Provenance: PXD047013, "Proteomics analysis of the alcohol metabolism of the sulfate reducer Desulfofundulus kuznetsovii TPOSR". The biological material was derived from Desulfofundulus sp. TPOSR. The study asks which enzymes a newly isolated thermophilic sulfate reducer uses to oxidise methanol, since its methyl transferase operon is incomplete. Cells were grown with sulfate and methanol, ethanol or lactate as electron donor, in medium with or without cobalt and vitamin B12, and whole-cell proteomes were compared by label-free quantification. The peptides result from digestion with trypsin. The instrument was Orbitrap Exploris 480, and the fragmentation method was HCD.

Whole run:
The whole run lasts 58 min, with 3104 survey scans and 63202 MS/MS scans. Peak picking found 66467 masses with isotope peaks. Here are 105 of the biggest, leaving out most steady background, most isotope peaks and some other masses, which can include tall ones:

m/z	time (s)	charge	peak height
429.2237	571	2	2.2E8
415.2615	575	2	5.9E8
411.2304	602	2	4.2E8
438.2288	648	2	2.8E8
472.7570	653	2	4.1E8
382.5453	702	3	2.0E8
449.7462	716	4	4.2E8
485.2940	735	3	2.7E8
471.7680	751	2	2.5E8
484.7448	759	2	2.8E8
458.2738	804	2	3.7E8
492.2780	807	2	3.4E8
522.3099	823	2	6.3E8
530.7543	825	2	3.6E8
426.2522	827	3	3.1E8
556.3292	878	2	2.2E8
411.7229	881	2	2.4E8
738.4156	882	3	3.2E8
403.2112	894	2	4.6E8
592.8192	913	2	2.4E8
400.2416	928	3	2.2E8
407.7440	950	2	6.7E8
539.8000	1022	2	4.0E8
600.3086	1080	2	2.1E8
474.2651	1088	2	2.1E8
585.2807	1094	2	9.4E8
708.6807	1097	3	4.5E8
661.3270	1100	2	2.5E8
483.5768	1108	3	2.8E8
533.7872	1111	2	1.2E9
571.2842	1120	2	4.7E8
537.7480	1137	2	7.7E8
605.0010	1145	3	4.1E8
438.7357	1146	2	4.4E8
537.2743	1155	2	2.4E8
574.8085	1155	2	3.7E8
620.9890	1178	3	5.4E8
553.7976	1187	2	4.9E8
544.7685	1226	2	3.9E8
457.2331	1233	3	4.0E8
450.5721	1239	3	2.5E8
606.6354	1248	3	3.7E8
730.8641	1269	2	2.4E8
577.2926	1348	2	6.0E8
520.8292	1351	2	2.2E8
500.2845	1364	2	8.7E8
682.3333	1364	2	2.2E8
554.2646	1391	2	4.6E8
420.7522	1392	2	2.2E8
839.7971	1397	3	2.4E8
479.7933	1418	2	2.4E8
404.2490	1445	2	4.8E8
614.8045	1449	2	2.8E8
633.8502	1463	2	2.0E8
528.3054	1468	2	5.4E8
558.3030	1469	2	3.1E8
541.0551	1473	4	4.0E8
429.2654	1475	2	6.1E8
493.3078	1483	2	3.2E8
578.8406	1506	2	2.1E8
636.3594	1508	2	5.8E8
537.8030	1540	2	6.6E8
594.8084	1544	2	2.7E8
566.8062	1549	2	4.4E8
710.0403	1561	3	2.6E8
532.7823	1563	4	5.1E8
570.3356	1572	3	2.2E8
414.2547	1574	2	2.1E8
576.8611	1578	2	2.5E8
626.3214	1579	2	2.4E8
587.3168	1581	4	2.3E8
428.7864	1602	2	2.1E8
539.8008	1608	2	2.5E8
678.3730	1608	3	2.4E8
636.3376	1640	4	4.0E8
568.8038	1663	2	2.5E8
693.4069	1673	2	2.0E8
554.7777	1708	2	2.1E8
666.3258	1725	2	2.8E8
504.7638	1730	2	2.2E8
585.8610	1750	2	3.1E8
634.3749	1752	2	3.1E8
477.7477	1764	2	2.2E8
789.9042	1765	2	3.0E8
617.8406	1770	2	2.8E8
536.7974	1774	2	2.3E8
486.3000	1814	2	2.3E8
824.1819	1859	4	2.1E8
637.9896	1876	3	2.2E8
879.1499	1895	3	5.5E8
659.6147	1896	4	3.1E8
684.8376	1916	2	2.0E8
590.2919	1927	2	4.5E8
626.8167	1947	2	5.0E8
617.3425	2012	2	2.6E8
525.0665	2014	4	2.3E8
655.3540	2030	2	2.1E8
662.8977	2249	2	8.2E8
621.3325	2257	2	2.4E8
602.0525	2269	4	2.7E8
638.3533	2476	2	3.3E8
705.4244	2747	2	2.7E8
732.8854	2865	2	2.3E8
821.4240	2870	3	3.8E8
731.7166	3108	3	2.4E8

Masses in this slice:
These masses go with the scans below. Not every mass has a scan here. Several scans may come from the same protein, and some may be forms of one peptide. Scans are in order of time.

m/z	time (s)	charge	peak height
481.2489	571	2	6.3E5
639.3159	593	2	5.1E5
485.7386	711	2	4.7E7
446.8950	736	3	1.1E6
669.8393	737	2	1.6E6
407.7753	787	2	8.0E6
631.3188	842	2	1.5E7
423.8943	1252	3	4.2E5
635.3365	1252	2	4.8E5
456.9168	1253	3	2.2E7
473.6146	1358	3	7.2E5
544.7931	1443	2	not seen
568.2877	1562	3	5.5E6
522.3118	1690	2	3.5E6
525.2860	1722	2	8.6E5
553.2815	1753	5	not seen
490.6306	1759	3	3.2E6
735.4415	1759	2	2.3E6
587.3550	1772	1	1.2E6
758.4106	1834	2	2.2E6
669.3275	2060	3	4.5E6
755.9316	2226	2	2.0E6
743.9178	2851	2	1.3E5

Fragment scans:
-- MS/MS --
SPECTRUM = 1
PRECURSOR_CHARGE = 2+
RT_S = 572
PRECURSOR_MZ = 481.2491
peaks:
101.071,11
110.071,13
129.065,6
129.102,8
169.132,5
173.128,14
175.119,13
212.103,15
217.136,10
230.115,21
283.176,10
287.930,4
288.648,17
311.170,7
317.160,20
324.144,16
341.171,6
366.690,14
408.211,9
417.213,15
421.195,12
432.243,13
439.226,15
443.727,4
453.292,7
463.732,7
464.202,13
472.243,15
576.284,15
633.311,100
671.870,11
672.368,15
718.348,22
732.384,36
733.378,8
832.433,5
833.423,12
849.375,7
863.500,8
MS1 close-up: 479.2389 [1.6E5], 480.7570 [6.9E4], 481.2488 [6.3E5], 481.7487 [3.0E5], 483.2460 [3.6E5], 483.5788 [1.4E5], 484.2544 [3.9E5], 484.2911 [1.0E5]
What each peak is: y5 (633.311), y6 (732.384), b3 (230.115), y5^2+ (317.160), y4^2+ (288.648), precursor-H2O^2+ (472.243), y4 (576.284), y7^2+ (417.213), y3 (439.226), b3-H2O (212.103), y6^2+ (366.690), y1 (175.119), H immonium (110.071), y7 (833.423), a2 (101.071), y7-H2O^2+ (408.211), b4-H2O (311.170), b2 (129.065), y8-H2O^2+ (443.727)
Peptide: GATVGHYTR (0.99)

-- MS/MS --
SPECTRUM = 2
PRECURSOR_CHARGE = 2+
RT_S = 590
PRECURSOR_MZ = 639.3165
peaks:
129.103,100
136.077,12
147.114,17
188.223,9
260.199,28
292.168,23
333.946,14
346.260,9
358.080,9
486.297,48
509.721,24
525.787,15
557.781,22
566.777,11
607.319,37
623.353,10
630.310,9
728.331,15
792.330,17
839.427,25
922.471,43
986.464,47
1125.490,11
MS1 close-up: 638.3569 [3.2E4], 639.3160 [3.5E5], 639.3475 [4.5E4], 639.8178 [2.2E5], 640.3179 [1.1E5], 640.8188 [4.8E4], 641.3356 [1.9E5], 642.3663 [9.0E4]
What each peak is: y1-H2O (129.103), y4 (486.297), y8 (986.464), y8-CH4SO (922.471), precursor-CH4SO^2+ (607.319), y2 (260.199), y7 (839.427), b8^2+ (509.721), b2 (292.168), y9^2+ (557.781), y1 (147.114), b6 (792.330), y9-CH4SO^2+ (525.787), Y immonium (136.077), y5 (623.353), precursor-H2O^2+ (630.310)
Peptide: YKM[Oxidation]DTHPEIK (0.99)

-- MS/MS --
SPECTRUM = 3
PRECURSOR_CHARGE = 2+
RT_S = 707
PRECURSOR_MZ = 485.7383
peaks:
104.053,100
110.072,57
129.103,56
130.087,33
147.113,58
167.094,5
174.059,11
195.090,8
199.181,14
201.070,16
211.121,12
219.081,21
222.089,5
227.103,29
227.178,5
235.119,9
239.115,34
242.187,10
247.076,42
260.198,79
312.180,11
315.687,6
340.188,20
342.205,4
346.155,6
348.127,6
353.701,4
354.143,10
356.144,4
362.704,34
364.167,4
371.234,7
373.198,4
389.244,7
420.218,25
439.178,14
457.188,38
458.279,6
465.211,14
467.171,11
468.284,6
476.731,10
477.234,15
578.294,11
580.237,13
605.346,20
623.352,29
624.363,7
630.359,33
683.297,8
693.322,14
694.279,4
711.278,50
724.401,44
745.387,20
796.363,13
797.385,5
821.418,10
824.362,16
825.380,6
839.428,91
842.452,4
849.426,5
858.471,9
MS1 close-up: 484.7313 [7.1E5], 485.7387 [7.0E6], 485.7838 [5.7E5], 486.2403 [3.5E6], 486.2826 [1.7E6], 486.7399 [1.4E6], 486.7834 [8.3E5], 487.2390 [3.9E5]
Relative to scan 2, this peptide measures about 307.16 Da lighter. Shared peaks include that scan's y1, y2, y5 and y7. Shifted by that mass, divided by the ion's charge: scan 2's b8^2+ to 356.144 (b6^2+ here).
What each peak is: M immonium (104.053), y7 (839.428), y2 (260.198), y1 (147.113), H immonium (110.072), y1-H2O (129.103), b6 (711.278), y6 (724.401), b2 (247.076), y6^2+ (362.704), internal TH (239.115), y1-NH3 (130.087), internal PE (227.103), y5 (623.352), y7^2+ (420.218), a2 (219.081), y5-H2O (605.346), internal PEI (340.188), b7 (824.362), internal THPE (465.211), a7 (796.363), internal TH-CO (211.121), b4-H2O (467.171), y5^2+ (312.180), precursor-H2O^2+ (476.731), internal DTH (354.143), y2-H2O (242.187), y7-H2O (821.418), internal HP (235.119), y3-H2O (371.234), y3 (389.244), b3 (348.127), y4-H2O (468.284), b6^2+ (356.144), y6-H2O^2+ (353.701)
Peptide: MDTHPEIK (0.99)

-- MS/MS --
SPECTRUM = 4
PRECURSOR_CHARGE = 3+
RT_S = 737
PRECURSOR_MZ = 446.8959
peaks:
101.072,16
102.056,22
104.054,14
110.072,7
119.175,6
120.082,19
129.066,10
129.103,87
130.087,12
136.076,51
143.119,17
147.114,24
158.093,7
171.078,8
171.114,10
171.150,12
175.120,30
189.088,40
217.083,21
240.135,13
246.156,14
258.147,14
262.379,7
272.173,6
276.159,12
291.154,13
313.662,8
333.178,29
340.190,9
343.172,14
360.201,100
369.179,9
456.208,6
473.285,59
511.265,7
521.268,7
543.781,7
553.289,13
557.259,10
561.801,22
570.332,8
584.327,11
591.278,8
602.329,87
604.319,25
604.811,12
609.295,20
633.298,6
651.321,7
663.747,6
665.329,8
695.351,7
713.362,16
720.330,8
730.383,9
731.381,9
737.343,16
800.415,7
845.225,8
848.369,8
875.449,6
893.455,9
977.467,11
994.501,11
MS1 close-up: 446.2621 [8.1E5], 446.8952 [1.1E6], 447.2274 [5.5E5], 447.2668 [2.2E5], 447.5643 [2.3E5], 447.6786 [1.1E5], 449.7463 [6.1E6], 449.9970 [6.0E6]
What each peak is: y3 (360.201), y5 (602.329), y4 (473.285), Y immonium (136.076), a2 (189.088), y1 (175.120), E immonium (102.056), y9^2+ (561.801), b2 (217.083), b5 (609.295), y6-NH3 (713.362), b6 (737.343), Q immonium (101.072), y2 (246.156), y3-NH3 (343.172), internal EK (258.147), internal EK-H2O (240.135), y9-NH3^2+ (553.289), y8-NH3 (977.467), y8 (994.501), y6 (730.383), b6^2+ (369.179), y7 (893.455), b6-NH3 (720.330), b5-H2O (591.278), y1-NH3 (158.093), y7-H2O (875.449)
Peptide: SEKTYQEINAR (0.99)

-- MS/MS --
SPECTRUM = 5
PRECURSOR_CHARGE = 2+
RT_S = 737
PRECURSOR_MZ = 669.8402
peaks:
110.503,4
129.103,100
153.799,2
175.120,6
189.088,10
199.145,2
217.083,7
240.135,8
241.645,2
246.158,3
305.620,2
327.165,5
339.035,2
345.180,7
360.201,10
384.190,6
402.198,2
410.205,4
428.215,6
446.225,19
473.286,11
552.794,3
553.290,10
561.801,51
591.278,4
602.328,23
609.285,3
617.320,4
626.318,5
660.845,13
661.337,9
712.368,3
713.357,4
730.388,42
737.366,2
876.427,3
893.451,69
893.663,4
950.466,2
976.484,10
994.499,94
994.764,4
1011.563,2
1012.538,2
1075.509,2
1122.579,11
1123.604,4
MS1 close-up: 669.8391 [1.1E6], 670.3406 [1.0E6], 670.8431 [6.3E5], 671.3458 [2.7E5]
Same neutral mass as scan 4, in a different charge state and at about the same time. Recurring here: that scan's y2, y3, y4, y5, y6, y7, y8 and y9^2+.
What each peak is: y8 (994.499), y7 (893.451), y9^2+ (561.801), y6 (730.388), y5 (602.328), b4 (446.225), y4 (473.286), y8-H2O (976.484), a2 (189.088), y9-NH3^2+ (553.290), y3 (360.201), b3 (345.180), b2 (217.083), y1 (175.120), b4-H2O (428.215), b3-H2O (327.165), y10^2+ (626.318), b5-H2O (591.278), y6-NH3 (713.357), y10-H2O^2+ (617.320), y7-NH3 (876.427), b5 (609.285), y2 (246.158), y9-H2O^2+ (552.794), y6-H2O (712.368), b9-H2O (1075.509)
Peptide: SEKTYQEINAR (0.99)

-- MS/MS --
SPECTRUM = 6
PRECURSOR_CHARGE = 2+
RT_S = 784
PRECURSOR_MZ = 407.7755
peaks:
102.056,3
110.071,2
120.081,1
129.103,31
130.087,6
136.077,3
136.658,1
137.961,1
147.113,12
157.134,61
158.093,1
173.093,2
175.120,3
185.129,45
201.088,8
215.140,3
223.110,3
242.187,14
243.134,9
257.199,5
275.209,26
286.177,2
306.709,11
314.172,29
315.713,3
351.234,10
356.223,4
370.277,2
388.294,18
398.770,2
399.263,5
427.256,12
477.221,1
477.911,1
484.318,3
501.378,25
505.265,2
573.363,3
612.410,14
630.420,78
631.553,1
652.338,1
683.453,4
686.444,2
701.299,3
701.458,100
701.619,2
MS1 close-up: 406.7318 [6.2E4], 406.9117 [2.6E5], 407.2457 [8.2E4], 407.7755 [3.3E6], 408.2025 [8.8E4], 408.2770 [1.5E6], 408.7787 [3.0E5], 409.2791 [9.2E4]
What each peak is: y6 (701.458), y5 (630.420), a2 (157.134), b2 (185.129), y1-H2O (129.103), b3 (314.172), y2 (275.209), y4 (501.378), y3 (388.294), internal IK (242.187), y5-H2O (612.410), y1 (147.113), b4 (427.256), y5-H2O^2+ (306.709), y6^2+ (351.234), internal EI (243.134), internal AE (201.088), y1-NH3 (130.087), precursor-NH3^2+ (399.263), y2-H2O (257.199), y6-H2O (683.453), internal EII (356.223), y5^2+ (315.713), E immonium (102.056), internal EI-CO (215.140), internal EIIK (484.318), internal AE-CO (173.093), a3 (286.177), precursor-H2O^2+ (398.770)
Peptide: LAEIIKK (0.99)

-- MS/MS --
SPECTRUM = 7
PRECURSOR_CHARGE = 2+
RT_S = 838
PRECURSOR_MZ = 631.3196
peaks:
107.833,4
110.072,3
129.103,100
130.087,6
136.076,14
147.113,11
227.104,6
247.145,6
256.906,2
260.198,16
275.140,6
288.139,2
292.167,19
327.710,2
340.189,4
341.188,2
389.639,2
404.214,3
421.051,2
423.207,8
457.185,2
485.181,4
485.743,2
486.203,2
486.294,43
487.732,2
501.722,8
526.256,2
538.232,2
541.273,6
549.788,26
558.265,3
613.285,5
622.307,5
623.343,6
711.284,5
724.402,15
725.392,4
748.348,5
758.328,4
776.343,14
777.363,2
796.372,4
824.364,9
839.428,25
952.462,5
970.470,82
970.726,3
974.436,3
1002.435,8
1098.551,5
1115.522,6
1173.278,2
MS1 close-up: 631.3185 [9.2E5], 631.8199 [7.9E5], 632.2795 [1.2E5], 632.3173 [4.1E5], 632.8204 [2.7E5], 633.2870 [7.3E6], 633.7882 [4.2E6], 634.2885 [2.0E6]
Compared with scan 2, this peptide measures about 15.99 Da lighter. Shared peaks include scan 2's b2, y1, y2, y4 and y7. Shifted by that mass, divided by the ion's charge: scan 2's b6 to 776.343, b8^2+ to 501.722, y8 to 970.470, y9^2+ to 549.788.
What each peak is: y1-H2O (129.103), y8 (970.470), y4 (486.294), y9^2+ (549.788), y7 (839.428), b2 (292.167), y2 (260.198), y6 (724.402), b6 (776.343), Y immonium (136.076), y1 (147.113), b3 (423.207), b8^2+ (501.722), b8 (1002.435), y9-NH3^2+ (541.273), b2-NH3 (275.140), b9 (1115.522), internal PE (227.104), y1-NH3 (130.087), precursor-H2O^2+ (622.307), a6 (748.348), y8-H2O (952.462), internal MDTH (485.181), b6-H2O (758.328), internal PEI (340.189), a8 (974.436), b9^2+ (558.265), H immonium (110.072), y8^2+ (485.743), b4 (538.232)
Peptide: YKMDTHPEIK (0.99)

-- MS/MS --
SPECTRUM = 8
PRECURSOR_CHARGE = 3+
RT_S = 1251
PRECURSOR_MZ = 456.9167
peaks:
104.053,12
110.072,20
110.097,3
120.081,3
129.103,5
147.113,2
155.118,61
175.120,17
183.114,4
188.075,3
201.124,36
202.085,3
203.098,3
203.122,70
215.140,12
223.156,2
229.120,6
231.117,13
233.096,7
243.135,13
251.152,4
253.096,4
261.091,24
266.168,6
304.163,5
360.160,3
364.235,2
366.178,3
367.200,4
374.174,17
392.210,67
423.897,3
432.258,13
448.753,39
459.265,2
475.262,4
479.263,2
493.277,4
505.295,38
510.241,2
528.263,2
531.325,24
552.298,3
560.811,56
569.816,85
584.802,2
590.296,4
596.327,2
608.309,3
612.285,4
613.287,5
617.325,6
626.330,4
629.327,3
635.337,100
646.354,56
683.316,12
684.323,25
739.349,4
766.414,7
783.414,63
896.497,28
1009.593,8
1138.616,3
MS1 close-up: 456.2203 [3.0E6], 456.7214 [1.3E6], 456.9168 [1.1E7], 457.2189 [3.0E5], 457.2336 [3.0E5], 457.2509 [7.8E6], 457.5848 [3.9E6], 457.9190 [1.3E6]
What each peak is: y10^2+ (635.337), y9^2+ (569.816), a2 (203.122), y6^2+ (392.210), y6 (783.414), y9-H2O^2+ (560.811), y5 (646.354), y7^2+ (448.753), y8^2+ (505.295), y7 (896.497), y4 (531.325), internal ME (261.091), H immonium (110.072), internal MEL (374.174), y1 (175.120), b2 (231.117), y3 (432.258), internal EL (243.135), internal EL-CO (215.140), M immonium (104.053), internal ME-CO (233.096), y4^2+ (266.168), y2 (304.163), y10-H2O^2+ (626.330), internal HD (253.096), internal LH (251.152), internal ELLH (493.277), b3 (360.160), y5-NH3 (629.327), internal LHD (366.178), y9 (1138.616), internal LLHD (479.263), internal LLH (364.235), internal LH-CO (223.156)
Peptide: VMELLHDVKER (0.99)

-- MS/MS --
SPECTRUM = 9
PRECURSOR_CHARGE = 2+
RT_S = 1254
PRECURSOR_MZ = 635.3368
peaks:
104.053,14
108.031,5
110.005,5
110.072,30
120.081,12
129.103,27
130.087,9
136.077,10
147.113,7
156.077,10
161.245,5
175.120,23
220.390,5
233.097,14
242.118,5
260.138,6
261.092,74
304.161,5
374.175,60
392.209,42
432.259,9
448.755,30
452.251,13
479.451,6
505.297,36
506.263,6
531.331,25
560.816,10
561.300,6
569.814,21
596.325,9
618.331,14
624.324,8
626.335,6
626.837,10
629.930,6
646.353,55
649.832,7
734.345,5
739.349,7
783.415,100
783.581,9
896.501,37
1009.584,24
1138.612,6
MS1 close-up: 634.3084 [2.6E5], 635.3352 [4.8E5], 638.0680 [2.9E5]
Against scan 8, this peptide measures about 99.07 Da lighter. The two peak together, so the shorter may have broken off the longer in the ion source. Shared peaks include that scan's y5, y6, y6^2+, y7, y7^2+, y8^2+, y9 and y9^2+. Moved by the same mass: that scan's b3 to 261.092 (b2 here).
What each peak is: y6 (783.415), b2 (261.092), b3 (374.175), y5 (646.353), y6^2+ (392.209), y7 (896.501), y8^2+ (505.297), y7^2+ (448.755), H immonium (110.072), y4 (531.331), y8 (1009.584), y1 (175.120), y9^2+ (569.814), M immonium (104.053), a2 (233.097), precursor-NH3^2+ (626.837), y9-H2O^2+ (560.816), y3 (432.259), a5 (596.325), b5 (624.324), b6 (739.349), y9 (1138.612), precursor-H2O^2+ (626.335), y9-NH3^2+ (561.300), y2 (304.161)
Peptide: MELLHDVKER (0.99)

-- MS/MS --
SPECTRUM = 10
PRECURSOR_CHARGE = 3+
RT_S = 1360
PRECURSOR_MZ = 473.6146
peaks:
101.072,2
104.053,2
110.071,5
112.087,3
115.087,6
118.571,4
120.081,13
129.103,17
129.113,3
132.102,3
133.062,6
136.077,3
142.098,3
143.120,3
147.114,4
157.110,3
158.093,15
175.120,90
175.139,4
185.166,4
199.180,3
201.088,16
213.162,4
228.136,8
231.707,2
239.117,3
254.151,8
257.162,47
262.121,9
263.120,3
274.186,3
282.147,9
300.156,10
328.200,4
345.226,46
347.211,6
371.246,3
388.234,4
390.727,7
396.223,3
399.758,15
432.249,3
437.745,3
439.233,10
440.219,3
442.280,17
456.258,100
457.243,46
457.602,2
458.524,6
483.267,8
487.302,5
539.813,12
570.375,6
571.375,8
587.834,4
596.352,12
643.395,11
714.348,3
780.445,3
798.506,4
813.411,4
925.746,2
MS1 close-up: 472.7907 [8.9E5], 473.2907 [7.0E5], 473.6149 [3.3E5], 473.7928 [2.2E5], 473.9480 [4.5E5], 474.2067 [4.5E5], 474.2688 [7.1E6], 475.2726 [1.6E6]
What each peak is: y1 (175.120), y1-NH3 (158.093), y12^2+ (596.352), y11^2+ (539.813), y7 (643.395), y9-NH3^2+ (439.233), b3 (228.136), y10^2+ (483.267), y8^2+ (390.727), H immonium (110.071), y5 (487.302), y4 (388.234), y12-NH3^2+ (587.834), R-NH3 immonium (112.087), y8 (780.445), y1-H2O (157.110), R immonium (129.113), a2 (101.072)
Peptide: GAVLLANHGVVGVGR (0.98)

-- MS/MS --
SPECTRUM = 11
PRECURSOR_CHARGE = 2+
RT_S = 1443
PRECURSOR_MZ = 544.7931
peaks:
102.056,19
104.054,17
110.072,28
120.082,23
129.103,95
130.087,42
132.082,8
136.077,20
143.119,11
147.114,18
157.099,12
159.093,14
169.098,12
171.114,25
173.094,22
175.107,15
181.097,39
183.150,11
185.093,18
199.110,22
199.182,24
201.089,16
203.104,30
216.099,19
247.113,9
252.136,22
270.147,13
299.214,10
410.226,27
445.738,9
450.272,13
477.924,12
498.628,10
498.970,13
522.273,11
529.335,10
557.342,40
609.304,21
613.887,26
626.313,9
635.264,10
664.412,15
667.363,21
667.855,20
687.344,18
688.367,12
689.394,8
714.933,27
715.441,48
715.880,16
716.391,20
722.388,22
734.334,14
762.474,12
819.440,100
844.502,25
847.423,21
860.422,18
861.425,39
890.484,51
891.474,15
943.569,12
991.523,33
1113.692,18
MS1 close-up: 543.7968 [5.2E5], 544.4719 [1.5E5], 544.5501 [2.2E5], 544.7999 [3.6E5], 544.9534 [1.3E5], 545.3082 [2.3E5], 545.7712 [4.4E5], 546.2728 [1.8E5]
What each peak is: y7 (819.440), y8 (890.484), b2-H2O (181.097), y9 (991.523), y7^2+ (410.226), a2 (171.114), y6 (722.388), b3-H2O (252.136), b2 (199.110), y5 (609.304), Y immonium (136.077), b3 (270.147), y4 (522.273), y8^2+ (445.738)
Peptide: PTAPLSSYPR (0.99)

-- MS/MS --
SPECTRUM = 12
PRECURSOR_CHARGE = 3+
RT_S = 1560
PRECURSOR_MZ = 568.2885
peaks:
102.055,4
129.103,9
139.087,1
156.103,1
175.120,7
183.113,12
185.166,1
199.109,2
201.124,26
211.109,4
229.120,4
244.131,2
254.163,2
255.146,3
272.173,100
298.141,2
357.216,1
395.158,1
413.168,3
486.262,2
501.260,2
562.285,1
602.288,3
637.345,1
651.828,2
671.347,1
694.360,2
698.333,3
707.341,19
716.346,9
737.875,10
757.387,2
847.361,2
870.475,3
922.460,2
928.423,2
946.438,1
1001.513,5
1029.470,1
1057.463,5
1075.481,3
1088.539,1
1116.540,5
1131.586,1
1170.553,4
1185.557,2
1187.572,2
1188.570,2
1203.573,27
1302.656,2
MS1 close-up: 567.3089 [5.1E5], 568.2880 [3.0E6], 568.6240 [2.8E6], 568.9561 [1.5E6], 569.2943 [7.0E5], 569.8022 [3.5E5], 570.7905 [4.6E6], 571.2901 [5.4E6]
What each peak is: y2 (272.173), a2 (201.124), b12-H2O^2+ (707.341), y12^2+ (737.875), b12^2+ (716.346), y1 (175.120), b9-H2O (1057.463), b10-H2O (1170.553), b2 (229.120), b2-H2O (211.109), a1 (102.055), b4-H2O (413.168), b9 (1075.481), y2-NH3 (255.146), b8-H2O (928.423), b10 (1188.570), y11^2+ (694.360), internal KD (244.131), y2-H2O (254.163), internal DELK (486.262), b3-H2O (298.141), precursor-H2O^3+ (562.285), b8 (946.438), internal LKD (357.216)
Peptide: EVSDMLRDELKDPR (0.99)

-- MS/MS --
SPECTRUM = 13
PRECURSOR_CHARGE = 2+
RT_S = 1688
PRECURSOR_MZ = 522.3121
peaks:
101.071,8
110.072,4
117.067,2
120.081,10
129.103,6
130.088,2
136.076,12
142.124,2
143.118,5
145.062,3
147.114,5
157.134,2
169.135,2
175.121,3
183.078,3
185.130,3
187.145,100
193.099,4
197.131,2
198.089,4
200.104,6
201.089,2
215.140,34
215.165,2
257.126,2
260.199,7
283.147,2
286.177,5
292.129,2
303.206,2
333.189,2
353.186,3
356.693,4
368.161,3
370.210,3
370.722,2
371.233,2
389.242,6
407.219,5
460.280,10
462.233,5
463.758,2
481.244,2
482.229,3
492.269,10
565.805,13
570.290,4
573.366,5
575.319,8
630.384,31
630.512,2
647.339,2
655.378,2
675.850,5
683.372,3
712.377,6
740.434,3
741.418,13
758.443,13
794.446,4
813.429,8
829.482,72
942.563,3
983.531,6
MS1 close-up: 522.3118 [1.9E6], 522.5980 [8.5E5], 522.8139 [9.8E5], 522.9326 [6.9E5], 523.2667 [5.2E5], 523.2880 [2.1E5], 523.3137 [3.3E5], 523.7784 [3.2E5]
What each peak is: a2 (187.145), y8 (829.482), b2 (215.140), y6 (630.384), y7 (758.443), y7-NH3 (741.418), y4 (460.280), Q immonium (101.071), y2 (260.199), y3 (389.242), internal AQ (200.104), y1-H2O (129.103), b3 (286.177), y1 (147.114), y5 (573.366), internal LA (185.130), internal AE-H2O (183.078), y7-H2O (740.434), internal LAQG (370.210), y9 (942.563), y1-NH3 (130.088), y7-H2O^2+ (370.722), b7 (655.378), internal LA-CO (157.134), internal AE (201.089), b2-H2O (197.131), y3-H2O (371.233), internal AQG (257.126)
Peptide: TLAQGLAELK (0.99)
Another precursor seems to contribute: GSAGYFGLTHLEASR (3+), giving b2 (145.062), y1 (175.121), y3 (333.189), y4 (462.233), y5 (575.319), y6 (712.377), y7 (813.429), y9 (983.531)

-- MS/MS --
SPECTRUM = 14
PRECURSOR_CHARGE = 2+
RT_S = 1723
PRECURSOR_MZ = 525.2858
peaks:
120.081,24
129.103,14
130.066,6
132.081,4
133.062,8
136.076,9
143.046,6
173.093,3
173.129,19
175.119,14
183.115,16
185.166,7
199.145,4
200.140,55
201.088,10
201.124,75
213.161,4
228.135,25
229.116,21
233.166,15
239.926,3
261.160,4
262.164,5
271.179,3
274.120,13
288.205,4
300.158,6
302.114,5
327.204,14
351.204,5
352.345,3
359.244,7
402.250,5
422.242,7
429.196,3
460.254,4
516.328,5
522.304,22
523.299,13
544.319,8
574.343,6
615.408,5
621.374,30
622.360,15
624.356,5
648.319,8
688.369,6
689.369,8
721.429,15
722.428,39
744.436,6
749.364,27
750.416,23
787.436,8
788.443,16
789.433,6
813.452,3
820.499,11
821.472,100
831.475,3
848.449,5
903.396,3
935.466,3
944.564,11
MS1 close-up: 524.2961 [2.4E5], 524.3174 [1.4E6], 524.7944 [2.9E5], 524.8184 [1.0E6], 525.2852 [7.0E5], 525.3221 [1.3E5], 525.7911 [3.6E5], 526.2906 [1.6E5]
What each peak is: a2 (201.124), y5 (621.374), y6 (750.416), y4 (522.304), b2 (229.116), y1 (175.119), Y immonium (136.076), y3 (359.244), b3 (300.158), y2 (288.205), b4 (429.196), y2-NH3 (271.179)
Peptide: DIAEVYAIR (0.99)

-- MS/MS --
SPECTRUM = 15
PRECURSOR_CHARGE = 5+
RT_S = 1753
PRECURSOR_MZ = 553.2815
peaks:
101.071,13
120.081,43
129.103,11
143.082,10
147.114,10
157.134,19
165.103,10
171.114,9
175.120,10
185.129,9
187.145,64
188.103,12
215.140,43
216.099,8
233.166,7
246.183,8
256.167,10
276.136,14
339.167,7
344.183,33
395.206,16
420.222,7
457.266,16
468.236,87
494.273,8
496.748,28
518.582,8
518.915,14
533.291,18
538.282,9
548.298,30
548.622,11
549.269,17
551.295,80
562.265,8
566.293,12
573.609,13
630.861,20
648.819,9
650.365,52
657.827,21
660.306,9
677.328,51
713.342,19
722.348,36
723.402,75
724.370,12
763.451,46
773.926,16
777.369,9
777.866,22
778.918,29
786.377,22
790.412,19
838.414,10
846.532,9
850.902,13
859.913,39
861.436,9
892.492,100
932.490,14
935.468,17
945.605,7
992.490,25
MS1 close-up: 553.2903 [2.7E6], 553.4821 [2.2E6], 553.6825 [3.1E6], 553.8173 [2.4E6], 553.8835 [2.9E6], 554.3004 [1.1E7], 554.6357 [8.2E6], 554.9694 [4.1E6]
What each peak is: no assignments
Peptide: no confident match
Some peaks fit a peptide that may have been co-isolated: TLELVGVGYR (2+), giving y1 (175.120), b2 (215.140), b3 (344.183), y3 (395.206), b4 (457.266), y4 (494.273), y5 (551.295), y6 (650.365), y7 (763.451), y8 (892.492)

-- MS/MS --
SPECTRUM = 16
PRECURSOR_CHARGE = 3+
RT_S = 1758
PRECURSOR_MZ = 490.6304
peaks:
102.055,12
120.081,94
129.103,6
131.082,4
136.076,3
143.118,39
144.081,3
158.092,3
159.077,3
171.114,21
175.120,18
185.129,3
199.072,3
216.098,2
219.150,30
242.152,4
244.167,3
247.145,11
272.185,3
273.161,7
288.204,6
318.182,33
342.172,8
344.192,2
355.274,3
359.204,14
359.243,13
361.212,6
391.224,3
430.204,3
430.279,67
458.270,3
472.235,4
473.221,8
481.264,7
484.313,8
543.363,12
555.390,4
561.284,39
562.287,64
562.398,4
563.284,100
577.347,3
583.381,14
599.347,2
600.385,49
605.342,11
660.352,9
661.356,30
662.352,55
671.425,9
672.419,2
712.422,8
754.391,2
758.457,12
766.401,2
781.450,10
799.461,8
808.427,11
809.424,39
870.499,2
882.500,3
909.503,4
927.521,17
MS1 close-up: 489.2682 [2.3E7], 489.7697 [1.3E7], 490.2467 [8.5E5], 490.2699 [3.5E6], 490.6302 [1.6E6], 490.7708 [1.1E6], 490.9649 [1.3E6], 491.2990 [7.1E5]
What each peak is: y4 (430.279), y6 (600.385), y1 (175.120), b9 (927.521), b5 (583.381), y3 (359.243), y5 (543.363), y8 (758.457), E immonium (102.055), b7-H2O (781.450), y7 (671.425), b6 (712.422), b4 (484.313), b7 (799.461), y2 (288.204), b9-H2O (909.503), internal AGL (242.152), a5 (555.390), y5^2+ (272.185), b3 (355.274), b7-H2O^2+ (391.224), y1-NH3 (158.092), b8 (870.499), internal SAG (216.098)
Peptide: KILEVESAGLAALR (0.99)
Another precursor seems to contribute: GLFVAMPSR (2+), giving b2 (171.114), b3 (318.182), y3 (359.204), y5 (561.284), y6 (660.352)

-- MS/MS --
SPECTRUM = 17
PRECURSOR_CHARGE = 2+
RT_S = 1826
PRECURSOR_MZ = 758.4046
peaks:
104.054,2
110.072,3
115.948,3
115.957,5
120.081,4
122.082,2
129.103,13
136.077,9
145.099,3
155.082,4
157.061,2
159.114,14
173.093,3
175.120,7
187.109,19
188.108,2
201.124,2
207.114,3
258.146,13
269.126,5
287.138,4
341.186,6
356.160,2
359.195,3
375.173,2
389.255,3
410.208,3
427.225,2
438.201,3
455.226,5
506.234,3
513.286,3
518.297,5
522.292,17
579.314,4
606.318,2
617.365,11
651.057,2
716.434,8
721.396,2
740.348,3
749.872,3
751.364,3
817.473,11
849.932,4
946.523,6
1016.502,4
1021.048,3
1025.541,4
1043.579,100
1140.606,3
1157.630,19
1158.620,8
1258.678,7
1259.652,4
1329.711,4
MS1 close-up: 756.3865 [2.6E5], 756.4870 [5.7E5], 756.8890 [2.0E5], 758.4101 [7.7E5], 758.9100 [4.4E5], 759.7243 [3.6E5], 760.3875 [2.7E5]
What each peak is: y9 (1043.579), y10 (1157.630), b2 (187.109), y9^2+ (522.292), a2 (159.114), b3 (258.146), y5 (617.365), y6 (716.434), y11 (1258.678), y1 (175.120), b4-H2O (341.186), y8 (946.523), internal ATN-H2O (269.126), y4 (518.297), b5-H2O (455.226), y12 (1329.711), y10^2+ (579.314), internal ATN (287.138), internal AT-H2O (155.082), y3 (389.255), y10-NH3 (1140.606), y9-H2O^2+ (513.286), b4 (359.195), internal AT (173.093), internal AT-CO (145.099), internal TV (201.124)
Peptide: SVATNPETVVETLR (0.99)

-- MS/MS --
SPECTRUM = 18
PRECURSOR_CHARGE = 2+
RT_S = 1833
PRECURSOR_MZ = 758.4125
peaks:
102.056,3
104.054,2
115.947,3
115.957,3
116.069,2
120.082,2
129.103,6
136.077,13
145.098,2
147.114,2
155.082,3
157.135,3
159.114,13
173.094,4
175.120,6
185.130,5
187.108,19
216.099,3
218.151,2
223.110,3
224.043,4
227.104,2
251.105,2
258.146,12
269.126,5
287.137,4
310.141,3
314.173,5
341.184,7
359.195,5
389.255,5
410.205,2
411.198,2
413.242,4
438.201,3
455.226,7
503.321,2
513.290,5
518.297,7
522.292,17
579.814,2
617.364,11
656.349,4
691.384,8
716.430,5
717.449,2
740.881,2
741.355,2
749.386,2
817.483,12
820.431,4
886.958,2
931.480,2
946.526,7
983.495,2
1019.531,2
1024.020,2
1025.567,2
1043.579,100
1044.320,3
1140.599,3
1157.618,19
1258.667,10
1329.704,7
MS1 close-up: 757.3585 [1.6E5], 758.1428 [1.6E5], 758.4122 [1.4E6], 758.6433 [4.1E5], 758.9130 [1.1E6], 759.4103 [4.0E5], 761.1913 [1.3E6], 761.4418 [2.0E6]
The same precursor as scan 17 and at about the same time. The peaks in common include that scan's y5, y6, y8, y9, y9^2+, y10, y11 and y12.
What each peak is: y9 (1043.579), y10 (1157.618), b2 (187.108), y9^2+ (522.292), a2 (159.114), b3 (258.146), y7 (817.483), y5 (617.364), y11 (1258.667), y12 (1329.704), y4 (518.297), b5-H2O (455.226), y8 (946.526), b4-H2O (341.184), y1 (175.120), b4 (359.195), internal ATN-H2O (269.126), y6 (716.430), y9-H2O^2+ (513.290), y3 (389.255), internal AT (173.094), internal ATN (287.137), y12-H2O^2+ (656.349), internal TN (216.099), y10-NH3 (1140.599), E immonium (102.056), internal AT-H2O (155.082), y9-H2O (1025.567), internal PE (227.104), internal AT-CO (145.098)
Peptide: SVATNPETVVETLR (0.90)

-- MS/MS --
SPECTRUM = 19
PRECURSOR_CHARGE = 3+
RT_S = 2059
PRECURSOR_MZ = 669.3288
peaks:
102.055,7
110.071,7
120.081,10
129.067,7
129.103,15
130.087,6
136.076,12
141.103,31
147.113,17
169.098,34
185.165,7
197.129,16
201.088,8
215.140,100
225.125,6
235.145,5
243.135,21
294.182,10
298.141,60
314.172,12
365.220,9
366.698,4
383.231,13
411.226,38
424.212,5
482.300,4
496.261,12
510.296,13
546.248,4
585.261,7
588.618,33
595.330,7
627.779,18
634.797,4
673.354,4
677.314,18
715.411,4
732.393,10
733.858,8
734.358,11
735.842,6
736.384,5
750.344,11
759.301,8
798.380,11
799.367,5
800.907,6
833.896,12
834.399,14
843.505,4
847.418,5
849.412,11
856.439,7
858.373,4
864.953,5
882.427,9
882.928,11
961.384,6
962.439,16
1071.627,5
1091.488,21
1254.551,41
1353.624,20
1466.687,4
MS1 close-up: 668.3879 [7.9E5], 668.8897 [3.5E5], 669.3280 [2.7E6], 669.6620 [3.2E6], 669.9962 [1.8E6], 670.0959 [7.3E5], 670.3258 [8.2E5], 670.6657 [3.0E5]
What each peak is: a2 (215.140), internal PAE (298.141), y10 (1254.551), b4 (411.226), internal PA (169.098), y15^3+ (588.618), internal PA-CO (141.103), b2 (243.135), y9 (1091.488), y11 (1353.624), y10^2+ (627.779), y11^2+ (677.314), y1 (147.113), y8 (962.439), y1-H2O (129.103), y14^2+ 13C (834.399), internal PAEIV (510.296), a4 (383.231), Y immonium (136.076), y4 (496.261), internal AEI (314.172), y14^2+ (833.896), y13^2+ (798.380), y12^2+ 13C (734.358), y15^2+ 13C (882.928), y2 (294.182), y6 (732.393), F immonium (120.081), y3 (365.220), y15^2+ (882.427), y12^2+ (733.858), internal AE (201.088), H immonium (110.071), y5 (595.330), a1 (102.055), y1-NH3 (130.087), b2-H2O (225.125), y7 (847.418), y7^2+ (424.212), internal PAEIVY (673.354), y9^2+ (546.248), y6^2+ (366.698)
Peptide: EIPAEIVYEDDHVMAFK (0.75); or other (0.25)

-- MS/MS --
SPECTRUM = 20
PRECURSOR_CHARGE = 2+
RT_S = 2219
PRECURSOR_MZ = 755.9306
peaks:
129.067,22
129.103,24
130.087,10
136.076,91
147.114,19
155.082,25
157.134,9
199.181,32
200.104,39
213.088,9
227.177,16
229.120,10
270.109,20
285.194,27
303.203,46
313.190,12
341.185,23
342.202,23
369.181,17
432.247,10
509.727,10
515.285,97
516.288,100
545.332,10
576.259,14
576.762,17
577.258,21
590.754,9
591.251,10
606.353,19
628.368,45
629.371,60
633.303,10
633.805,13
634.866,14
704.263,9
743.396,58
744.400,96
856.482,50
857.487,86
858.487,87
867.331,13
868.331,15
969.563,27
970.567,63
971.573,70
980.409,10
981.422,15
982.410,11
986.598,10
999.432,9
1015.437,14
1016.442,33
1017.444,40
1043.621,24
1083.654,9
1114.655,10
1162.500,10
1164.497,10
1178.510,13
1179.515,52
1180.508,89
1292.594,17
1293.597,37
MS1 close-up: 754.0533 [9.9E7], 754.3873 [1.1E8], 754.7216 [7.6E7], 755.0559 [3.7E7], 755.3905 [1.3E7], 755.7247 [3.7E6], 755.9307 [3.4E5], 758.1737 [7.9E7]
What each peak is: y10-NH3 (969.563), y1-H2O (129.103), y11 (1043.621), y13^2+ (606.353), y1 (147.114), y14^2+ (634.866), y4 (432.247), y1-NH3 (130.087), y10 (986.598), y5 (545.332), y12 (1114.655)
Peptide: ELGPAGGTLAVIGDLK (0.90)

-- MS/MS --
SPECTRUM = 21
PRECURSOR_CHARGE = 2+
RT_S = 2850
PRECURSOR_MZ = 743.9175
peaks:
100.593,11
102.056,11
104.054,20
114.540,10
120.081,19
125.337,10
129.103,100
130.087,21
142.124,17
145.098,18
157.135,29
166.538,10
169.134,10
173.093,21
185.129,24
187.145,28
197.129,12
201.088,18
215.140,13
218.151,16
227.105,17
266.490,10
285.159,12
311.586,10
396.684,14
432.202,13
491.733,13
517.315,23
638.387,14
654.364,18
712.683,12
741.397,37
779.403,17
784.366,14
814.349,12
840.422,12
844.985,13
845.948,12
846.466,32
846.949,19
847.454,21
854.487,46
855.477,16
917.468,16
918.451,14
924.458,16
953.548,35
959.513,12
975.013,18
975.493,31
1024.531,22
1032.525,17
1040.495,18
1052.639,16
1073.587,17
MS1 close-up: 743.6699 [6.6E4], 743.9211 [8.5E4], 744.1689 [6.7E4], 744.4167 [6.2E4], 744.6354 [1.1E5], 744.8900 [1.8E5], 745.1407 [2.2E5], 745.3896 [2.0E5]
What each peak is: no assignments
Peptide: not identified

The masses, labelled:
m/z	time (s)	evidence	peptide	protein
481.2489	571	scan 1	GATVGHYTR	Heterodisulfide reductase subunit B (A0A1M6DMQ0)
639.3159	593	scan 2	YKM[Oxidation]DTHPEIK	Heterodisulfide reductase subunit B (A0A1M6DMQ0)
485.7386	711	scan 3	MDTHPEIK	Heterodisulfide reductase subunit B (A0A1M6DMQ0)
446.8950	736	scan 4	SEKTYQEINAR	Uncharacterized conserved protein, DUF39 family (A0A1M6K6F4)
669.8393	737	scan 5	SEKTYQEINAR	Uncharacterized conserved protein, DUF39 family (A0A1M6K6F4)
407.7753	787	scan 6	LAEIIKK	rbfA
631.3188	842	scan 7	YKMDTHPEIK	Heterodisulfide reductase subunit B (A0A1M6DMQ0)
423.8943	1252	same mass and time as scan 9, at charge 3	MELLHDVKER	rbfA
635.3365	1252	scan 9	MELLHDVKER	rbfA
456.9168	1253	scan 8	VMELLHDVKER	rbfA
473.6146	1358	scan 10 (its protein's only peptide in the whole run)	GAVLLANHGVVGVGR	Class II aldolase/adducin family protein (A0A6N7IP45) (rests on one peptide)
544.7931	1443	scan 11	PTAPLSSYPR	Uncharacterized conserved protein, DUF39 family (A0A1M6K6F4)
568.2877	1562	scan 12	EVSDMLRDELKDPR	rbfA
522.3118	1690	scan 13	TLAQGLAELK	NADH dehydrogenase (A0A1M6ALH5)
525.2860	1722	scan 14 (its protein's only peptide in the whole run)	DIAEVYAIR	FCD domain-containing protein (A0A6N7IL96) (rests on one peptide)
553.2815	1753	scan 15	unassigned	-
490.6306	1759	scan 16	KILEVESAGLAALR	Transcriptional regulator, GntR family (A0A1M6E072)
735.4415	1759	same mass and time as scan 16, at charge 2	KILEVESAGLAALR	Transcriptional regulator, GntR family (A0A1M6E072)
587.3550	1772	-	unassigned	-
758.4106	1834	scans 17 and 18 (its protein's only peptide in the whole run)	SVATNPETVVETLR	Methyltetrahydrofolate cobalamin methyltransferase (A0A6N7IT22) (rests on one peptide)
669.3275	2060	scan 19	EIPAEIVYEDDHVMAFK (uncertain)	-
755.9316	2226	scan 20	ELGPAGGTLAVIGDLK	Uncharacterized conserved protein, DUF39 family (A0A1M6K6F4)
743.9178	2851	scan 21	unassigned	-

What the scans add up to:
- Scans 1, 2, 3 and 7: 3 peptides of Heterodisulfide reductase subunit B (SAMN02745219_00973, A0A1M6DMQ0, Desulfofundulus thermosubterraneus). These scans cover residues 90-99 and 184-192 of its 296 residues.
- Scans 4, 5, 11 and 20: 3 peptides of Uncharacterized conserved protein, DUF39 family (SAMN02745219_02792, A0A1M6K6F4, Desulfofundulus thermosubterraneus). These scans cover residues 2-12, 248-263 and 348-357 of its 397 residues.
- Scans 6, 8, 9 and 12: 4 peptides of Ribosome-binding factor A (rbfA, A0A1M6B4Y1, Desulfofundulus thermosubterraneus). These scans cover residues 8-28 and 103-113 of its 119 residues.